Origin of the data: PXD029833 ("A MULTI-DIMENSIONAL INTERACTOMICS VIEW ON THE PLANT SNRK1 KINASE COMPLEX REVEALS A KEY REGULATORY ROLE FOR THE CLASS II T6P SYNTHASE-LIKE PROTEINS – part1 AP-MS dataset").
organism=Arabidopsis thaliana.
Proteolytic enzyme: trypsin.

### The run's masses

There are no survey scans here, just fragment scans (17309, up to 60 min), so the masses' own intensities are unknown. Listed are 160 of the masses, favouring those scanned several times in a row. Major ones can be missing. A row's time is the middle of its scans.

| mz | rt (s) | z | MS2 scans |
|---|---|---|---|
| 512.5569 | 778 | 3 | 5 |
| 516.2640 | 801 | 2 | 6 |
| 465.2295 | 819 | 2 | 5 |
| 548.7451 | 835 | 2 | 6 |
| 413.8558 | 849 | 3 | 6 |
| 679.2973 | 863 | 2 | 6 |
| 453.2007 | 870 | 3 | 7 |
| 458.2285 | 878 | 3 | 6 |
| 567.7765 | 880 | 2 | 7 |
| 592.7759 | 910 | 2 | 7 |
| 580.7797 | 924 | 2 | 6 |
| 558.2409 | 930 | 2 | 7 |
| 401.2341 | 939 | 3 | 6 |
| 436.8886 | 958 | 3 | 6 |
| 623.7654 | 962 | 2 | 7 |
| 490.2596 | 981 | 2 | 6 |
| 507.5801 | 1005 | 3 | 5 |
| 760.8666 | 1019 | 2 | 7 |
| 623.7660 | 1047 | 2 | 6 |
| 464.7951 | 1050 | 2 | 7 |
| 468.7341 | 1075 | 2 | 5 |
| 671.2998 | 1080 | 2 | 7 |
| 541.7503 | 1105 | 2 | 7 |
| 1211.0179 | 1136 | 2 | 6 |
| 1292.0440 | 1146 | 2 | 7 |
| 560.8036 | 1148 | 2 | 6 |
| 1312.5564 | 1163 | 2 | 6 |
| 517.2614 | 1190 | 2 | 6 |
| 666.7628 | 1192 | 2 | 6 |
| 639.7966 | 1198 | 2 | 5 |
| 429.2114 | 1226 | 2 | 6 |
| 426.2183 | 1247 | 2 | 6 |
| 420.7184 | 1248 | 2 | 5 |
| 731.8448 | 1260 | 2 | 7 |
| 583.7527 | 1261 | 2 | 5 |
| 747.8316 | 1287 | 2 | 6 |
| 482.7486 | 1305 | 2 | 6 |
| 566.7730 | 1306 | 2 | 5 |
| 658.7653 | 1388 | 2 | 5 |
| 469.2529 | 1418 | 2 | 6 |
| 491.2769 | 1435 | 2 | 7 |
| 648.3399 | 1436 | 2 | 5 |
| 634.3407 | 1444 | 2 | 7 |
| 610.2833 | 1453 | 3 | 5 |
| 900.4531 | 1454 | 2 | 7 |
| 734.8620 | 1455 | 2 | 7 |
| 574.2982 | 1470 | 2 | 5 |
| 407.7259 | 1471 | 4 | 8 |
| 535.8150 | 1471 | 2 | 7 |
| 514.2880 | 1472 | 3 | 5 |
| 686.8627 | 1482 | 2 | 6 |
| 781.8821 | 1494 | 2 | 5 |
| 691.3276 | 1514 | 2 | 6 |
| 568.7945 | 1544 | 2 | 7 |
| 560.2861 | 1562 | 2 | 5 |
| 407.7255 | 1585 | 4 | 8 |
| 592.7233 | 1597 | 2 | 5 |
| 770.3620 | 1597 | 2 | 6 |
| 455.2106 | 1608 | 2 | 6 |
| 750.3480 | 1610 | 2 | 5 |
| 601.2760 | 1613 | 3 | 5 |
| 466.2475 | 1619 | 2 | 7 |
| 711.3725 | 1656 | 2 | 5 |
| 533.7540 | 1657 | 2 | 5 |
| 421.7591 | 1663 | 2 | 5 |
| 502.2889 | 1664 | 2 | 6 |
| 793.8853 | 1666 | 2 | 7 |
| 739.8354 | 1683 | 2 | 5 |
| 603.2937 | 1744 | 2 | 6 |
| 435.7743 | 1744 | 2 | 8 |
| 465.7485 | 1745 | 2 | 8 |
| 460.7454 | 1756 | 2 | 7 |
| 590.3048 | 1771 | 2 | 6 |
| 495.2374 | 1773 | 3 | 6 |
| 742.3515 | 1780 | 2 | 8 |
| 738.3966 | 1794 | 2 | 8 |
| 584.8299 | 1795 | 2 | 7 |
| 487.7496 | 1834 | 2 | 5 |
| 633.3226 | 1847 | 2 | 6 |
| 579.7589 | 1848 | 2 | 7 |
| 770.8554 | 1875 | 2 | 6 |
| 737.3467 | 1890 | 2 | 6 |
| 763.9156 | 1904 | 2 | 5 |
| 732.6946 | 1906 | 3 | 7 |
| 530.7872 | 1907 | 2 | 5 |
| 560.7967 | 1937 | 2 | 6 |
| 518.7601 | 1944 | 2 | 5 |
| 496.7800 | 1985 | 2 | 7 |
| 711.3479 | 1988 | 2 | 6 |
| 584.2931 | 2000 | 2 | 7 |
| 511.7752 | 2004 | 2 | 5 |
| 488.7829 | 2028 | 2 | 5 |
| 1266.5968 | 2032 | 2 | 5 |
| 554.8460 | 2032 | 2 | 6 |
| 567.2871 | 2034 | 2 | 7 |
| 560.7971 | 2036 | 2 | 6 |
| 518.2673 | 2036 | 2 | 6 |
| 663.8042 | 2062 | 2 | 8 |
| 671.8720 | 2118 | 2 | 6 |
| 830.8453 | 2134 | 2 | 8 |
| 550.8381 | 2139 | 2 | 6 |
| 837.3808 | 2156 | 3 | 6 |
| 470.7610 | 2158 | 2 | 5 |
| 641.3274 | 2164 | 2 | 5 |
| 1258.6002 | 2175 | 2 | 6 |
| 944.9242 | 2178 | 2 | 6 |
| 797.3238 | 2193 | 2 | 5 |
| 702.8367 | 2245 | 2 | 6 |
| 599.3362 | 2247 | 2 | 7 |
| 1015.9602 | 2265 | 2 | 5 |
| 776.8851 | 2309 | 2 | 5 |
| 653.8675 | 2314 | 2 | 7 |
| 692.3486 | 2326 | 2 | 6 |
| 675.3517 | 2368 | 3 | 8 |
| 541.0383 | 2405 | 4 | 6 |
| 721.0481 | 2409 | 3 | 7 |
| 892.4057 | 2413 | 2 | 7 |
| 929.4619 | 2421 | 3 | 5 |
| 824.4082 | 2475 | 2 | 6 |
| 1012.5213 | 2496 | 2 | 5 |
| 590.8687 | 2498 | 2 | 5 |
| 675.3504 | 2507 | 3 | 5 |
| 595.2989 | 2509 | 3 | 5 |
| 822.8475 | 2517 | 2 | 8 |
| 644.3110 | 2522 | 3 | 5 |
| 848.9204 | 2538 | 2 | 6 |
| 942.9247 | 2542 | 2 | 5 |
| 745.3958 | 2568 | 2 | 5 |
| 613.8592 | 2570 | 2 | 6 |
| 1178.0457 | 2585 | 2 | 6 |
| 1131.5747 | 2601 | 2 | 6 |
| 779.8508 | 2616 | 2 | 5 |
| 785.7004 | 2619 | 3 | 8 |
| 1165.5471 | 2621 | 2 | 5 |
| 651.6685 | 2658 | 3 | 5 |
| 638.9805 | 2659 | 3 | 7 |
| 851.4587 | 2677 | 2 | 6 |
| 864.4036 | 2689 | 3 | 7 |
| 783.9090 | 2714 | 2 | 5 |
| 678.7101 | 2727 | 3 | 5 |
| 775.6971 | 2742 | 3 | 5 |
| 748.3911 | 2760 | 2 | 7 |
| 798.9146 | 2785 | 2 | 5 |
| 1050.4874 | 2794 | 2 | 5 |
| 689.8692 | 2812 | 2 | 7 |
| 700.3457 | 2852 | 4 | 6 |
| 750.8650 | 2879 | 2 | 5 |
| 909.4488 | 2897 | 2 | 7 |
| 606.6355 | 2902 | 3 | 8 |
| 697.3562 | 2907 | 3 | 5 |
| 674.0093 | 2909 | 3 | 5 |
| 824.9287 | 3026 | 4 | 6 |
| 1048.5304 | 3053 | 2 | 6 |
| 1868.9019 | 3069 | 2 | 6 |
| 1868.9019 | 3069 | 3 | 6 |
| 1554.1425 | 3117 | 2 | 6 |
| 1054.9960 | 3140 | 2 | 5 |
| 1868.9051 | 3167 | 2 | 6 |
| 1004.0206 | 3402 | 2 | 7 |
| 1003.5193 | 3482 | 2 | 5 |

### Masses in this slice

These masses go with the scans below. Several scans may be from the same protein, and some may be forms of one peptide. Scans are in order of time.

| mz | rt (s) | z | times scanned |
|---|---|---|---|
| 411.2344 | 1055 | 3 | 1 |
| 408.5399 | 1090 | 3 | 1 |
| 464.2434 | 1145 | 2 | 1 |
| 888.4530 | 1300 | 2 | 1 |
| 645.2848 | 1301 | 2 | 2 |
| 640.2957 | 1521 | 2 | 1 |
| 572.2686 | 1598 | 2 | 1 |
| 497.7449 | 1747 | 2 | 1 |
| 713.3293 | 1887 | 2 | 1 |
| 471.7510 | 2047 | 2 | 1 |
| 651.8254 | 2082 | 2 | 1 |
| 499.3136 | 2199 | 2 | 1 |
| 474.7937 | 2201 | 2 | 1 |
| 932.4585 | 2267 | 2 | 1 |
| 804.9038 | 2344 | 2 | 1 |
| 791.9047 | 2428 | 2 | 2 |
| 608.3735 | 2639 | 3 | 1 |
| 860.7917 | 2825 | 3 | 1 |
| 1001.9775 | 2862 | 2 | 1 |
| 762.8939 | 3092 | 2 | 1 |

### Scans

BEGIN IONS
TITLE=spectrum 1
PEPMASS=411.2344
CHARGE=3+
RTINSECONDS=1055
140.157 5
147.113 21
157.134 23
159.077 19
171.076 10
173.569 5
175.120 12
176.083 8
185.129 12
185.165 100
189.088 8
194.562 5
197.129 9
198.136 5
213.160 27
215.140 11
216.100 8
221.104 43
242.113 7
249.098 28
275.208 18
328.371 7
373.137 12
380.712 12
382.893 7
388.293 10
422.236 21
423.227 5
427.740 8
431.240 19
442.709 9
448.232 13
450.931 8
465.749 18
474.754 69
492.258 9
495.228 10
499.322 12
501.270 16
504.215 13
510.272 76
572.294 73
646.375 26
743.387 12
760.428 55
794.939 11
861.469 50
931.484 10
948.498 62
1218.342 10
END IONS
Potential peptides:
1. VLASTNEELKK, probability 0.99
From: Kinesin-like protein KIN-5C (KIN5C, P82266)
Fragment ions: {"147.113": "y1+", "275.208": "y2+", "388.293": "y3+", "646.375": "y5+", "760.428": "y6+", "380.712": "y6++", "861.469": "y7+", "431.240": "y7++", "948.498": "y8+", "474.754": "y8++", "510.272": "y9++", "213.160": "b2+", "499.322": "y4-H2O+", "743.387": "y6-NH3+", "422.236": "y7-H2O++", "465.749": "y8-H2O++", "501.270": "y9-H2O++", "185.165": "a2+", "157.134": "int(LA-CO)", "159.077": "int(AS)", "171.076": "int(ST-H2O)", "185.129": "int(LA)", "189.088": "int(ST)", "216.100": "int(TN)", "373.137": "int(NEE)"}

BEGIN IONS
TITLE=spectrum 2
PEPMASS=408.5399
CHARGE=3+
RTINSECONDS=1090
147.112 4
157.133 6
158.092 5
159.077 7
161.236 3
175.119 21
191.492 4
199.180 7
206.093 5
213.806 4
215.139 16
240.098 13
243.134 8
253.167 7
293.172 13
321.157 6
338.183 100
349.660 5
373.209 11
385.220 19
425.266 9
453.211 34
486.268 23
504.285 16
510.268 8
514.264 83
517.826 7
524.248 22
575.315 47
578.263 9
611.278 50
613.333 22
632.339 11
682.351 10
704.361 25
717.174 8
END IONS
Potential peptides:
1. IRDEVSADYR, probability 0.99
From: hypothetical protein (AT9943_LOCUS5893, A0A7G2E6Y4)
Fragment ions: {"175.119": "y1+", "338.183": "y2+", "453.211": "y3+", "524.248": "y4+", "611.278": "y5+", "385.220": "b3+", "514.264": "b4+", "613.333": "b5+", "158.092": "y1-NH3+", "321.157": "y2-NH3+", "253.167": "b2-NH3+", "682.351": "b6-H2O+", "486.268": "a4+", "159.077": "int(SA)"}

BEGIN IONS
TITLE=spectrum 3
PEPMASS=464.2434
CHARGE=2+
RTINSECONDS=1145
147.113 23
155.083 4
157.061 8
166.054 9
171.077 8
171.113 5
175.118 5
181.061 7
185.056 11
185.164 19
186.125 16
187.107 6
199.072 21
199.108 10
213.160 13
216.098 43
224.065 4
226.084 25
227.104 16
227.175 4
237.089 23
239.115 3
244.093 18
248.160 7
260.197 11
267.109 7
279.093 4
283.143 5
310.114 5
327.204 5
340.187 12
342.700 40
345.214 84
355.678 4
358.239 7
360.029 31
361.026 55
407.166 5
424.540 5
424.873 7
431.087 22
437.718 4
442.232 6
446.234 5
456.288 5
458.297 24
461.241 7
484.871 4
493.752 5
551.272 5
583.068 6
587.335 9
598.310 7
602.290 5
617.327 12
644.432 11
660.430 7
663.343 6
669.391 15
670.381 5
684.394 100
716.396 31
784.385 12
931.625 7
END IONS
Potential peptides:
1. NEPEIPTK, probability 0.99
From: Kinesin-like protein KIN-5C (KIN5C, P82266)
Fragment ions: {"147.113": "y1+", "248.160": "y2+", "345.214": "y3+", "458.297": "y4+", "587.335": "y5+", "684.394": "y6+", "342.700": "y6++", "244.093": "b2+", "327.204": "y3-H2O+", "226.084": "b2-H2O+", "216.098": "a2+", "171.113": "int(PT-CO)", "199.108": "int(PT)", "227.104": "int(EP)", "340.187": "int(PEI)"}

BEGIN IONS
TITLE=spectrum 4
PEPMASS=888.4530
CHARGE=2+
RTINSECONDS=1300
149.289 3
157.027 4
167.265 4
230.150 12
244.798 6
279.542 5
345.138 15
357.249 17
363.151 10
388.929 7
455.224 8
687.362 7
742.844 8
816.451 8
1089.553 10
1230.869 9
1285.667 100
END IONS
Potential peptides:
1. SSSTKPVADSSGVSEPLK, probability 0.90
From: hypothetical protein (AT9943_LOCUS7311, A0A7G2E7Z7)
Fragment ions: {"357.249": "y3+", "816.451": "y8+", "1089.553": "y11+", "1285.667": "y13+", "363.151": "b4+", "687.362": "b7+", "345.138": "b4-H2O+", "230.150": "int(TK)"}

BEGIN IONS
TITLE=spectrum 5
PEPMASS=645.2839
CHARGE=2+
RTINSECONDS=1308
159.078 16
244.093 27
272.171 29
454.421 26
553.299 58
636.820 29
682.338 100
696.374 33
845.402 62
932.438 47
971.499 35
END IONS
Potential peptides:
1. ENNSYESFATK, probability 0.99
From: Kinesin-like protein KIN-5C (KIN5C, P82266)
Fragment ions: {"553.299": "y5+", "682.338": "y6+", "845.402": "y7+", "932.438": "y8+", "244.093": "b2+"}

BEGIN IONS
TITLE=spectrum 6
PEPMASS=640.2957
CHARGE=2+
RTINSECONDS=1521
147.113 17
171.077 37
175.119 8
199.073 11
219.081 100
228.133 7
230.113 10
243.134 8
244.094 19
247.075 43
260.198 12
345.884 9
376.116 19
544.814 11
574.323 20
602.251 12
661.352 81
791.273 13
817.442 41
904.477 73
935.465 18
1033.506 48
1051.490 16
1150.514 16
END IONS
Potential peptides:
1. DMESGVSAQDLK, probability 0.99
From: Protein FAR1-RELATED SEQUENCE 12 (FRS12, Q3E7I5)
Fragment ions: {"147.113": "y1+", "260.198": "y2+", "574.323": "y5+", "661.352": "y6+", "817.442": "y8+", "904.477": "y9+", "1033.506": "y10+", "247.075": "b2+", "376.116": "b3+", "219.081": "a2+", "244.094": "int(QD)"}

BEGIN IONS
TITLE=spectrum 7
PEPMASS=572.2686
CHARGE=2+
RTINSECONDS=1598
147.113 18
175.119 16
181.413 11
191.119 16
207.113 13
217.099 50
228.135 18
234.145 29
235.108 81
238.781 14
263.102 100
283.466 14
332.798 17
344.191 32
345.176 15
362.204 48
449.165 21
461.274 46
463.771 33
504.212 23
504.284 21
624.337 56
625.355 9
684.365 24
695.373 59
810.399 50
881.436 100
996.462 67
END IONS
Potential peptides:
1. FDADAYVQSK, probability 0.99
From: Exocyst complex component EXO84B (EXO84B, Q9LTB0)
Fragment ions: {"147.113": "y1+", "234.145": "y2+", "362.204": "y3+", "461.274": "y4+", "624.337": "y5+", "695.373": "y6+", "810.399": "y7+", "881.436": "y8+", "996.462": "y9+", "263.102": "b2+", "449.165": "b4+", "344.191": "y3-H2O+", "345.176": "y3-NH3+", "235.108": "a2+", "228.135": "int(VQ)"}

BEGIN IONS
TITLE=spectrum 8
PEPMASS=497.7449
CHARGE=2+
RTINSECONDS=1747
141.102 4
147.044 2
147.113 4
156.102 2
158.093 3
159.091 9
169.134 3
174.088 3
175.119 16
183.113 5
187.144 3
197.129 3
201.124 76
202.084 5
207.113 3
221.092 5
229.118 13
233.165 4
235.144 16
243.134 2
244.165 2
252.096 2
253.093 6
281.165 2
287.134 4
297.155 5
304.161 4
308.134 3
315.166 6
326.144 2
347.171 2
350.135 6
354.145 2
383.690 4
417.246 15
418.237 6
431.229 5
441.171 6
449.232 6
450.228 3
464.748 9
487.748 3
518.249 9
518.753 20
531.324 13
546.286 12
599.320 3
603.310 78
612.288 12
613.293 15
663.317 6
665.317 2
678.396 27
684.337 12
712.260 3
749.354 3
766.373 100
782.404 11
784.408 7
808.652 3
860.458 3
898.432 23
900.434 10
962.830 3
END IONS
Potential peptides:
1. DLYGEIER, probability 0.99
From: Kinesin-like protein KIN-5C (KIN5C, P82266) (or a close relative)
Fragment ions: {"175.119": "y1+", "304.161": "y2+", "417.246": "y3+", "546.286": "y4+", "603.310": "y5+", "766.373": "y6+", "383.690": "y6++", "229.118": "b2+", "158.093": "y1-NH3+", "287.134": "y2-NH3+", "431.229": "y7-H2O++", "201.124": "a2+", "221.092": "int(YG)", "243.134": "int(EI)", "350.135": "int(YGE)"}

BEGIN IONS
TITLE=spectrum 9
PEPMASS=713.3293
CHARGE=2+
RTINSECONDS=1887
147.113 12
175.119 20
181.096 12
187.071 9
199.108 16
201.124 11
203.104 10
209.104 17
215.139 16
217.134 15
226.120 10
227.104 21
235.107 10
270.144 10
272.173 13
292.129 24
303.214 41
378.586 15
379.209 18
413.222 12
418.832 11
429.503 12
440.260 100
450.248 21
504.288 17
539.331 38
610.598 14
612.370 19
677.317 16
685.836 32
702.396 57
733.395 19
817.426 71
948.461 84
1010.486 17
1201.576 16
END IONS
Potential peptides:
1. GEYQMDYVPAPR, probability 0.99
From: Large ribosomal subunit protein mL46 (Q9MA21)
Fragment ions: {"175.119": "y1+", "272.173": "y2+", "440.260": "y4+", "539.331": "y5+", "702.396": "y6+", "817.426": "y7+", "948.461": "y8+", "187.071": "b2+", "292.129": "int(YQ)"}

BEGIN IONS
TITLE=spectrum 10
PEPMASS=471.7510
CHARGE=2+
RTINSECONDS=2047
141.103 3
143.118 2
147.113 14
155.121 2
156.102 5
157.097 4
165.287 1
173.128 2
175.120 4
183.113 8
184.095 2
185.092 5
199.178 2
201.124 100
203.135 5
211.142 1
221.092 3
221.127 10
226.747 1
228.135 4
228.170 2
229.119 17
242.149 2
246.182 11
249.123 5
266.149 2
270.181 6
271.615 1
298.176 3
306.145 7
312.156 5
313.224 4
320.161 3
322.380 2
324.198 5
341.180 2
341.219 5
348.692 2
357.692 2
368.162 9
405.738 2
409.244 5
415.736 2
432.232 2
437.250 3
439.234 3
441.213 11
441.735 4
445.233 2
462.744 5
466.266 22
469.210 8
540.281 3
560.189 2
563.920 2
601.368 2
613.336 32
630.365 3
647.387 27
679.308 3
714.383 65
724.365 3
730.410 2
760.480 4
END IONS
Potential peptides:
1. DLTFGYVK, probability 0.99
From: Surfeit locus protein 6 (AN1_LOCUS21330, A0A654FYJ4)
Fragment ions: {"147.113": "y1+", "246.182": "y2+", "409.244": "y3+", "466.266": "y4+", "613.336": "y5+", "714.383": "y6+", "357.692": "y6++", "229.119": "b2+", "228.170": "y2-H2O+", "348.692": "y6-H2O++", "312.156": "b3-H2O+", "679.308": "b6-H2O+", "201.124": "a2+", "462.744": "precursor-H2O++", "221.092": "int(GY)", "221.127": "int(TF-CO)", "249.123": "int(TF)", "306.145": "int(TFG)", "320.161": "int(GYV)", "368.162": "int(FGY)", "469.210": "int(TFGY)"}

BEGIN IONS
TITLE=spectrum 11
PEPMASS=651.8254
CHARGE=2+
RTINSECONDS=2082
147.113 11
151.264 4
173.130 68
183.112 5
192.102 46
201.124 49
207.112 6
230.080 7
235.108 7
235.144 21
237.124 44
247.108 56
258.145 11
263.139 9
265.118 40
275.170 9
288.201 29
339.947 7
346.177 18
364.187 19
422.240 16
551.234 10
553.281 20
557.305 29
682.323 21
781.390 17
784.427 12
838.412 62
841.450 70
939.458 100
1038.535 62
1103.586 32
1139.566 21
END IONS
Potential peptides:
1. YTVTGVEMFQK, probability 0.99
From: Elongation factor Tu, chloroplastic (TUFA, P17745)
Fragment ions: {"147.113": "y1+", "275.170": "y2+", "422.240": "y3+", "553.281": "y4+", "682.323": "y5+", "781.390": "y6+", "838.412": "y7+", "939.458": "y8+", "1038.535": "y9+", "1139.566": "y10+", "265.118": "b2+", "364.187": "b3+", "258.145": "y2-NH3+", "247.108": "b2-H2O+", "346.177": "b3-H2O+", "237.124": "a2+", "183.112": "int(TV-H2O)", "201.124": "int(TV)"}

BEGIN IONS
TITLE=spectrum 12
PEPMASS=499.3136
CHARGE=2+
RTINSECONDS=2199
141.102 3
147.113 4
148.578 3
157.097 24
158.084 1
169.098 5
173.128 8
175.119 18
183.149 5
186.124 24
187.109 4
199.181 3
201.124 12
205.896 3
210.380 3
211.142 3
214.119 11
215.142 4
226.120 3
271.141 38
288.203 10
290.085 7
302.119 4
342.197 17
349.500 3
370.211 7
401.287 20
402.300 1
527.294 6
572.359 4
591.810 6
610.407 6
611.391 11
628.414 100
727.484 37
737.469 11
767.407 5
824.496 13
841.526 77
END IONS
Potential peptides:
1. GVNVQVLLR, probability 0.90
2. GVNVQVILR, probability 0.05
From: Kinesin-like protein KIN-5C (KIN5C, P82266) (or a close relative)
Fragment ions (top candidate): {"175.119": "y1+", "288.203": "y2+", "401.287": "y3+", "628.414": "y5+", "727.484": "y6+", "841.526": "y7+", "157.097": "b2+", "271.141": "b3+", "370.211": "b4+", "611.391": "y5-NH3+", "824.496": "y7-NH3+", "186.124": "int(VN-CO)", "214.119": "int(VN)"}

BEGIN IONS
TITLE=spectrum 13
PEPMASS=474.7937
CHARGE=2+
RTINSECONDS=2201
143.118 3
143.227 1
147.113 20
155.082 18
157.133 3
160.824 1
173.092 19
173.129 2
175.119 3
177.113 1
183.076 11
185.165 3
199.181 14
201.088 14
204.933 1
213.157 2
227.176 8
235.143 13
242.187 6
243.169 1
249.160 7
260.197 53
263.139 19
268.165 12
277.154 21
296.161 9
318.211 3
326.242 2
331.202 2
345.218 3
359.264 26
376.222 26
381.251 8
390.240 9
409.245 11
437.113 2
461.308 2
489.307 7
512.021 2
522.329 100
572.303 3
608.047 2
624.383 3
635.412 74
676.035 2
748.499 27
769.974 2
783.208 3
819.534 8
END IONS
Potential peptides:
1. EAIIYVLK, probability 0.99
From: Elongation factor Tu, chloroplastic (TUFA, P17745)
Fragment ions: {"147.113": "y1+", "260.197": "y2+", "359.264": "y3+", "522.329": "y4+", "635.412": "y5+", "318.211": "y5++", "748.499": "y6+", "819.534": "y7+", "201.088": "b2+", "242.187": "y2-H2O+", "243.169": "y2-NH3+", "183.076": "b2-H2O+", "296.161": "b3-H2O+", "409.245": "b4-H2O+", "572.303": "b5-H2O+", "173.092": "a2+", "199.181": "int(II-CO)", "227.176": "int(II)", "235.143": "int(YV-CO)", "249.160": "int(IY-CO)", "263.139": "int(YV)", "277.154": "int(IY)", "376.222": "int(IYV)", "390.240": "int(IIY)", "489.307": "int(IIYV)"}

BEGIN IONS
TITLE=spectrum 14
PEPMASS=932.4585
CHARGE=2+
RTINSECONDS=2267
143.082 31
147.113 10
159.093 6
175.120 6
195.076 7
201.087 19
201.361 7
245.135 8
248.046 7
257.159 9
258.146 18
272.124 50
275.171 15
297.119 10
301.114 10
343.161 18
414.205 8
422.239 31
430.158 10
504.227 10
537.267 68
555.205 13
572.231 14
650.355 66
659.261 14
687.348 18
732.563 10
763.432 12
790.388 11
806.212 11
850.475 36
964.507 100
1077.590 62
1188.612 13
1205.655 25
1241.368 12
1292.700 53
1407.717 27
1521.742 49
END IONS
Potential peptides:
1. AAEANDSQINSIIDFQK, probability 0.99
From: Kinesin-like protein KIN-5C (KIN5C, P82266)
Fragment ions: {"147.113": "y1+", "275.171": "y2+", "422.239": "y3+", "537.267": "y4+", "650.355": "y5+", "763.432": "y6+", "850.475": "y7+", "964.507": "y8+", "1077.590": "y9+", "1205.655": "y10+", "1292.700": "y11+", "1407.717": "y12+", "1521.742": "y13+", "143.082": "b2+", "272.124": "b3+", "343.161": "b4+", "572.231": "b6+", "659.261": "b7+", "257.159": "y2-H2O+", "258.146": "y2-NH3+", "1188.612": "y10-NH3+", "555.205": "b6-NH3+", "201.087": "int(AE)", "301.114": "int(AND)", "430.158": "int(EAND)"}

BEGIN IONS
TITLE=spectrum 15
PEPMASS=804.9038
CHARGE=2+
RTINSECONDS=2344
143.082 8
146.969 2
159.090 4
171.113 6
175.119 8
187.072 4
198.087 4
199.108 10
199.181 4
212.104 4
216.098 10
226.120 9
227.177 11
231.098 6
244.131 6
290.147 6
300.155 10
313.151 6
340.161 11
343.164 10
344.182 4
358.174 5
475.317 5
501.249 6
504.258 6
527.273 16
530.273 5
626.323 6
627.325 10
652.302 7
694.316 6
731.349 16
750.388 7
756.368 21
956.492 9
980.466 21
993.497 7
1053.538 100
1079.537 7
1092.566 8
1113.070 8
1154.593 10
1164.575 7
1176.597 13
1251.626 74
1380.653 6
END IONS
Potential peptides:
1. AATNPTPSIESFAFR, probability 0.99
From: Protein CHROMATIN REMODELING 19 (ETL1, Q9ZUL5)
Fragment ions: {"175.119": "y1+", "627.325": "y5+", "756.368": "y6+", "956.492": "y8+", "1053.538": "y9+", "527.273": "y9++", "1154.593": "y10+", "1251.626": "y11+", "626.323": "y11++", "143.082": "b2+", "244.131": "b3+", "358.174": "b4+", "226.120": "b3-H2O+", "340.161": "b4-H2O+", "171.113": "int(PT-CO)", "198.087": "int(TN-H2O)", "199.108": "int(PT)", "212.104": "int(NP)", "216.098": "int(TN)", "313.151": "int(TNP)"}
Probable co-eluting peptide: INDWVSLQENFDK, charge 2, m/z 804.39; its peaks: b3+ 343.164, y8+ 980.466, y9+ 1079.537, y11+ 1380.653

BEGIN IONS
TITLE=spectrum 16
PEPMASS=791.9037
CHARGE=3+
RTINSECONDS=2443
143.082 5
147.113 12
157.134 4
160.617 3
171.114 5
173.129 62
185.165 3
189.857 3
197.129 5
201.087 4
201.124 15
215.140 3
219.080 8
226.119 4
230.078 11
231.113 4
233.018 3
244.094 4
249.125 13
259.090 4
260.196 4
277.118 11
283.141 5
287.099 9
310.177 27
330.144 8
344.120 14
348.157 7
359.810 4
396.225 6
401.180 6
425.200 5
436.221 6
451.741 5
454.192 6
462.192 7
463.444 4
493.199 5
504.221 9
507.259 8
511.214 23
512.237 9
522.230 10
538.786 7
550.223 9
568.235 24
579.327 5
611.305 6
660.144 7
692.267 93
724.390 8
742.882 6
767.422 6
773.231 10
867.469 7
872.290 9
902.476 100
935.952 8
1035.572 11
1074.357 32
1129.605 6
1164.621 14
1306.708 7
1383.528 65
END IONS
Potential peptides: unassigned

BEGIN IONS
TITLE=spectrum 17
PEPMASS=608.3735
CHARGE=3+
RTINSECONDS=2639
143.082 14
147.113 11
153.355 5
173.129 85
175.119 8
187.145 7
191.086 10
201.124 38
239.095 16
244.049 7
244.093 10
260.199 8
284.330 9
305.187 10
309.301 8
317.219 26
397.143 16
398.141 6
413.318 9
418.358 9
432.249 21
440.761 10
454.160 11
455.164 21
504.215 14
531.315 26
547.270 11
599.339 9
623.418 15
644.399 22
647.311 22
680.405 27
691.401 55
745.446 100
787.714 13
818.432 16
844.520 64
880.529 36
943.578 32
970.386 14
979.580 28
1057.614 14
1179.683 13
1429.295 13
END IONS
Potential peptides:
1. SIIKPQVNVVTIVDGLK, probability 0.99
From: EH domain-containing protein 2 (EHD2, B3LF48)
Fragment ions: {"147.113": "y1+", "260.199": "y2+", "317.219": "y3+", "432.249": "y4+", "531.315": "y5+", "644.399": "y6+", "745.446": "y7+", "844.520": "y8+", "943.578": "y9+", "1057.614": "y10+", "691.401": "y13++", "201.124": "b2+", "880.529": "b8+", "440.761": "b8++", "979.580": "b9+", "173.129": "a2+"}

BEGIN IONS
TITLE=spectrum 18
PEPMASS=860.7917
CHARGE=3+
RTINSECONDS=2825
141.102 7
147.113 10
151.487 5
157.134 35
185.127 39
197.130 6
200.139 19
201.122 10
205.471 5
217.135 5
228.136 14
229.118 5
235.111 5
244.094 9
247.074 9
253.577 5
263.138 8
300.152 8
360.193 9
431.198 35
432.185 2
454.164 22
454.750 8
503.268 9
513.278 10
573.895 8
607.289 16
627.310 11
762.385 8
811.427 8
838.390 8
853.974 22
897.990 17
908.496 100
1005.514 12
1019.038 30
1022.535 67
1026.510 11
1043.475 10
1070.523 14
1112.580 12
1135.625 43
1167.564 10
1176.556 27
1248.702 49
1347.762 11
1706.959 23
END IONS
Potential peptides:
1. ALMDINESPVYVLLNPAINHTQK, probability 0.99
From: COP9 signalosome complex subunit 6a (CSN6A, Q8W206)
Fragment ions: {"147.113": "y1+", "513.278": "y4+", "627.310": "y5+", "811.427": "y7+", "908.496": "y8+", "454.750": "y8++", "1022.535": "y9+", "1135.625": "y10+", "1248.702": "y11+", "1347.762": "y12+", "1706.959": "y15+", "853.974": "y15++", "1019.038": "y18++", "185.127": "b2+", "431.198": "b4+", "1070.523": "b10+", "1005.514": "y9-NH3+", "503.268": "y9-NH3++", "157.134": "a2+", "197.130": "int(PV)", "200.139": "int(IN-CO)", "201.122": "int(DI-CO)", "228.136": "int(IN)", "229.118": "int(DI)", "244.094": "int(NE)", "247.074": "int(MD)", "263.138": "int(VY)", "360.193": "int(PVY)"}

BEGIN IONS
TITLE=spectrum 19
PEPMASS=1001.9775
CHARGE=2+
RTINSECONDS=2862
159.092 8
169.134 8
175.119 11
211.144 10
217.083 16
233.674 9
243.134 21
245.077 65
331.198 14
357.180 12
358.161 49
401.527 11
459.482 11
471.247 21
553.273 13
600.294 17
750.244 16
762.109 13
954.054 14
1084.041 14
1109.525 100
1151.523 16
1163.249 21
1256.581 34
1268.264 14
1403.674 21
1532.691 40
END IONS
Potential peptides:
1. DELLEFFPEQAEFFNK, probability 0.90
From: Large ribosomal subunit protein mL46 (Q9MA21)
Fragment ions: {"1109.525": "y9+", "1256.581": "y10+", "1403.674": "y11+", "1532.691": "y12+", "245.077": "b2+", "358.161": "b3+", "471.247": "b4+", "600.294": "b5+", "217.083": "a2+", "243.134": "int(EL)"}

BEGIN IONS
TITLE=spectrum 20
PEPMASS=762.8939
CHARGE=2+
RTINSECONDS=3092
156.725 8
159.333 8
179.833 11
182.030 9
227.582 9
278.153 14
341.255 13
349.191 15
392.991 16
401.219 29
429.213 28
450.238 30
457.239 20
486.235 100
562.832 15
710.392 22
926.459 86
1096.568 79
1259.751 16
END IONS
Potential peptides:
1. (pyro)-QGFLGLSEFITAMK, probability 0.99
From: EH domain-containing protein 2 (EHD2, B3LF48)
Fragment ions: {"278.153": "y2+", "349.191": "y3+", "450.238": "y4+", "710.392": "y6+", "926.459": "y8+", "1096.568": "y10+", "429.213": "b4+", "486.235": "b5+", "401.219": "a4+"}

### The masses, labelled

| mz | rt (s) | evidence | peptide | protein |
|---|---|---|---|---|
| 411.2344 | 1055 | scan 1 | VLASTNEELKK | KIN5C |
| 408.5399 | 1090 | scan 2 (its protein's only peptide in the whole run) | IRDEVSADYR | hypothetical protein (A0A7G2E6Y4) (rests on one peptide) |
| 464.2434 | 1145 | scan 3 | NEPEIPTK | KIN5C |
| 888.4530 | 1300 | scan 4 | SSSTKPVADSSGVSEPLK | hypothetical protein (A0A7G2E7Z7) |
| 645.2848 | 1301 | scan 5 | ENNSYESFATK | KIN5C |
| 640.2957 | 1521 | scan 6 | DMESGVSAQDLK | FRS12 |
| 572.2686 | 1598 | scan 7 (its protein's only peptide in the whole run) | FDADAYVQSK | EXO84B (rests on one peptide) |
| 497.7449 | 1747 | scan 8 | DLYGEIER | KIN5C (or a close relative) |
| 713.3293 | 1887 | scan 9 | GEYQMDYVPAPR | Large ribosomal subunit protein mL46 (Q9MA21) |
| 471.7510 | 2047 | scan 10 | DLTFGYVK | Surfeit locus protein 6 (A0A654FYJ4) |
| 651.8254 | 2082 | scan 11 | YTVTGVEMFQK | TUFA |
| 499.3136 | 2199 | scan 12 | GVNVQVLLR | KIN5C (or a close relative) |
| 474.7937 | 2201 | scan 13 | EAIIYVLK | TUFA |
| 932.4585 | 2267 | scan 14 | AAEANDSQINSIIDFQK | KIN5C |
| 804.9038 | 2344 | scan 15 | AATNPTPSIESFAFR | ETL1 |
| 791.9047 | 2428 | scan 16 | no label | - |
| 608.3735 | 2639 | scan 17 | SIIKPQVNVVTIVDGLK | EHD2 |
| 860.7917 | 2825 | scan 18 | ALMDINESPVYVLLNPAINHTQK | CSN6A |
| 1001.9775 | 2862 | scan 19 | DELLEFFPEQAEFFNK | Large ribosomal subunit protein mL46 (Q9MA21) |
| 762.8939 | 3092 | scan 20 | (pyro)-QGFLGLSEFITAMK | EHD2 |

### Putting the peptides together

- Scans 1, 3, 5, 8, 12 and 14: 6 peptides of Kinesin-like protein KIN-5C (KIN5C, P82266). These scans cover residues 10-18, 377-384, 467-477, 707-723, 956-963 and 983-993 of its 1009 residues. 2 of the peptides could also come from a close relative.
- Scans 9 and 19: 2 peptides of Large ribosomal subunit protein mL46 (Q9MA21). These scans cover residues 97-108 and 235-250 of its 254 residues.
- Scans 11 and 13: 2 peptides of Elongation factor Tu, chloroplastic (TUFA, P17745). These scans cover residues 331-341 and 383-390 of its 476 residues.
- Scans 17 and 20: 2 peptides of EH domain-containing protein 2 (EHD2, B3LF48). These scans cover residues 66-79 and 149-165 of its 546 residues.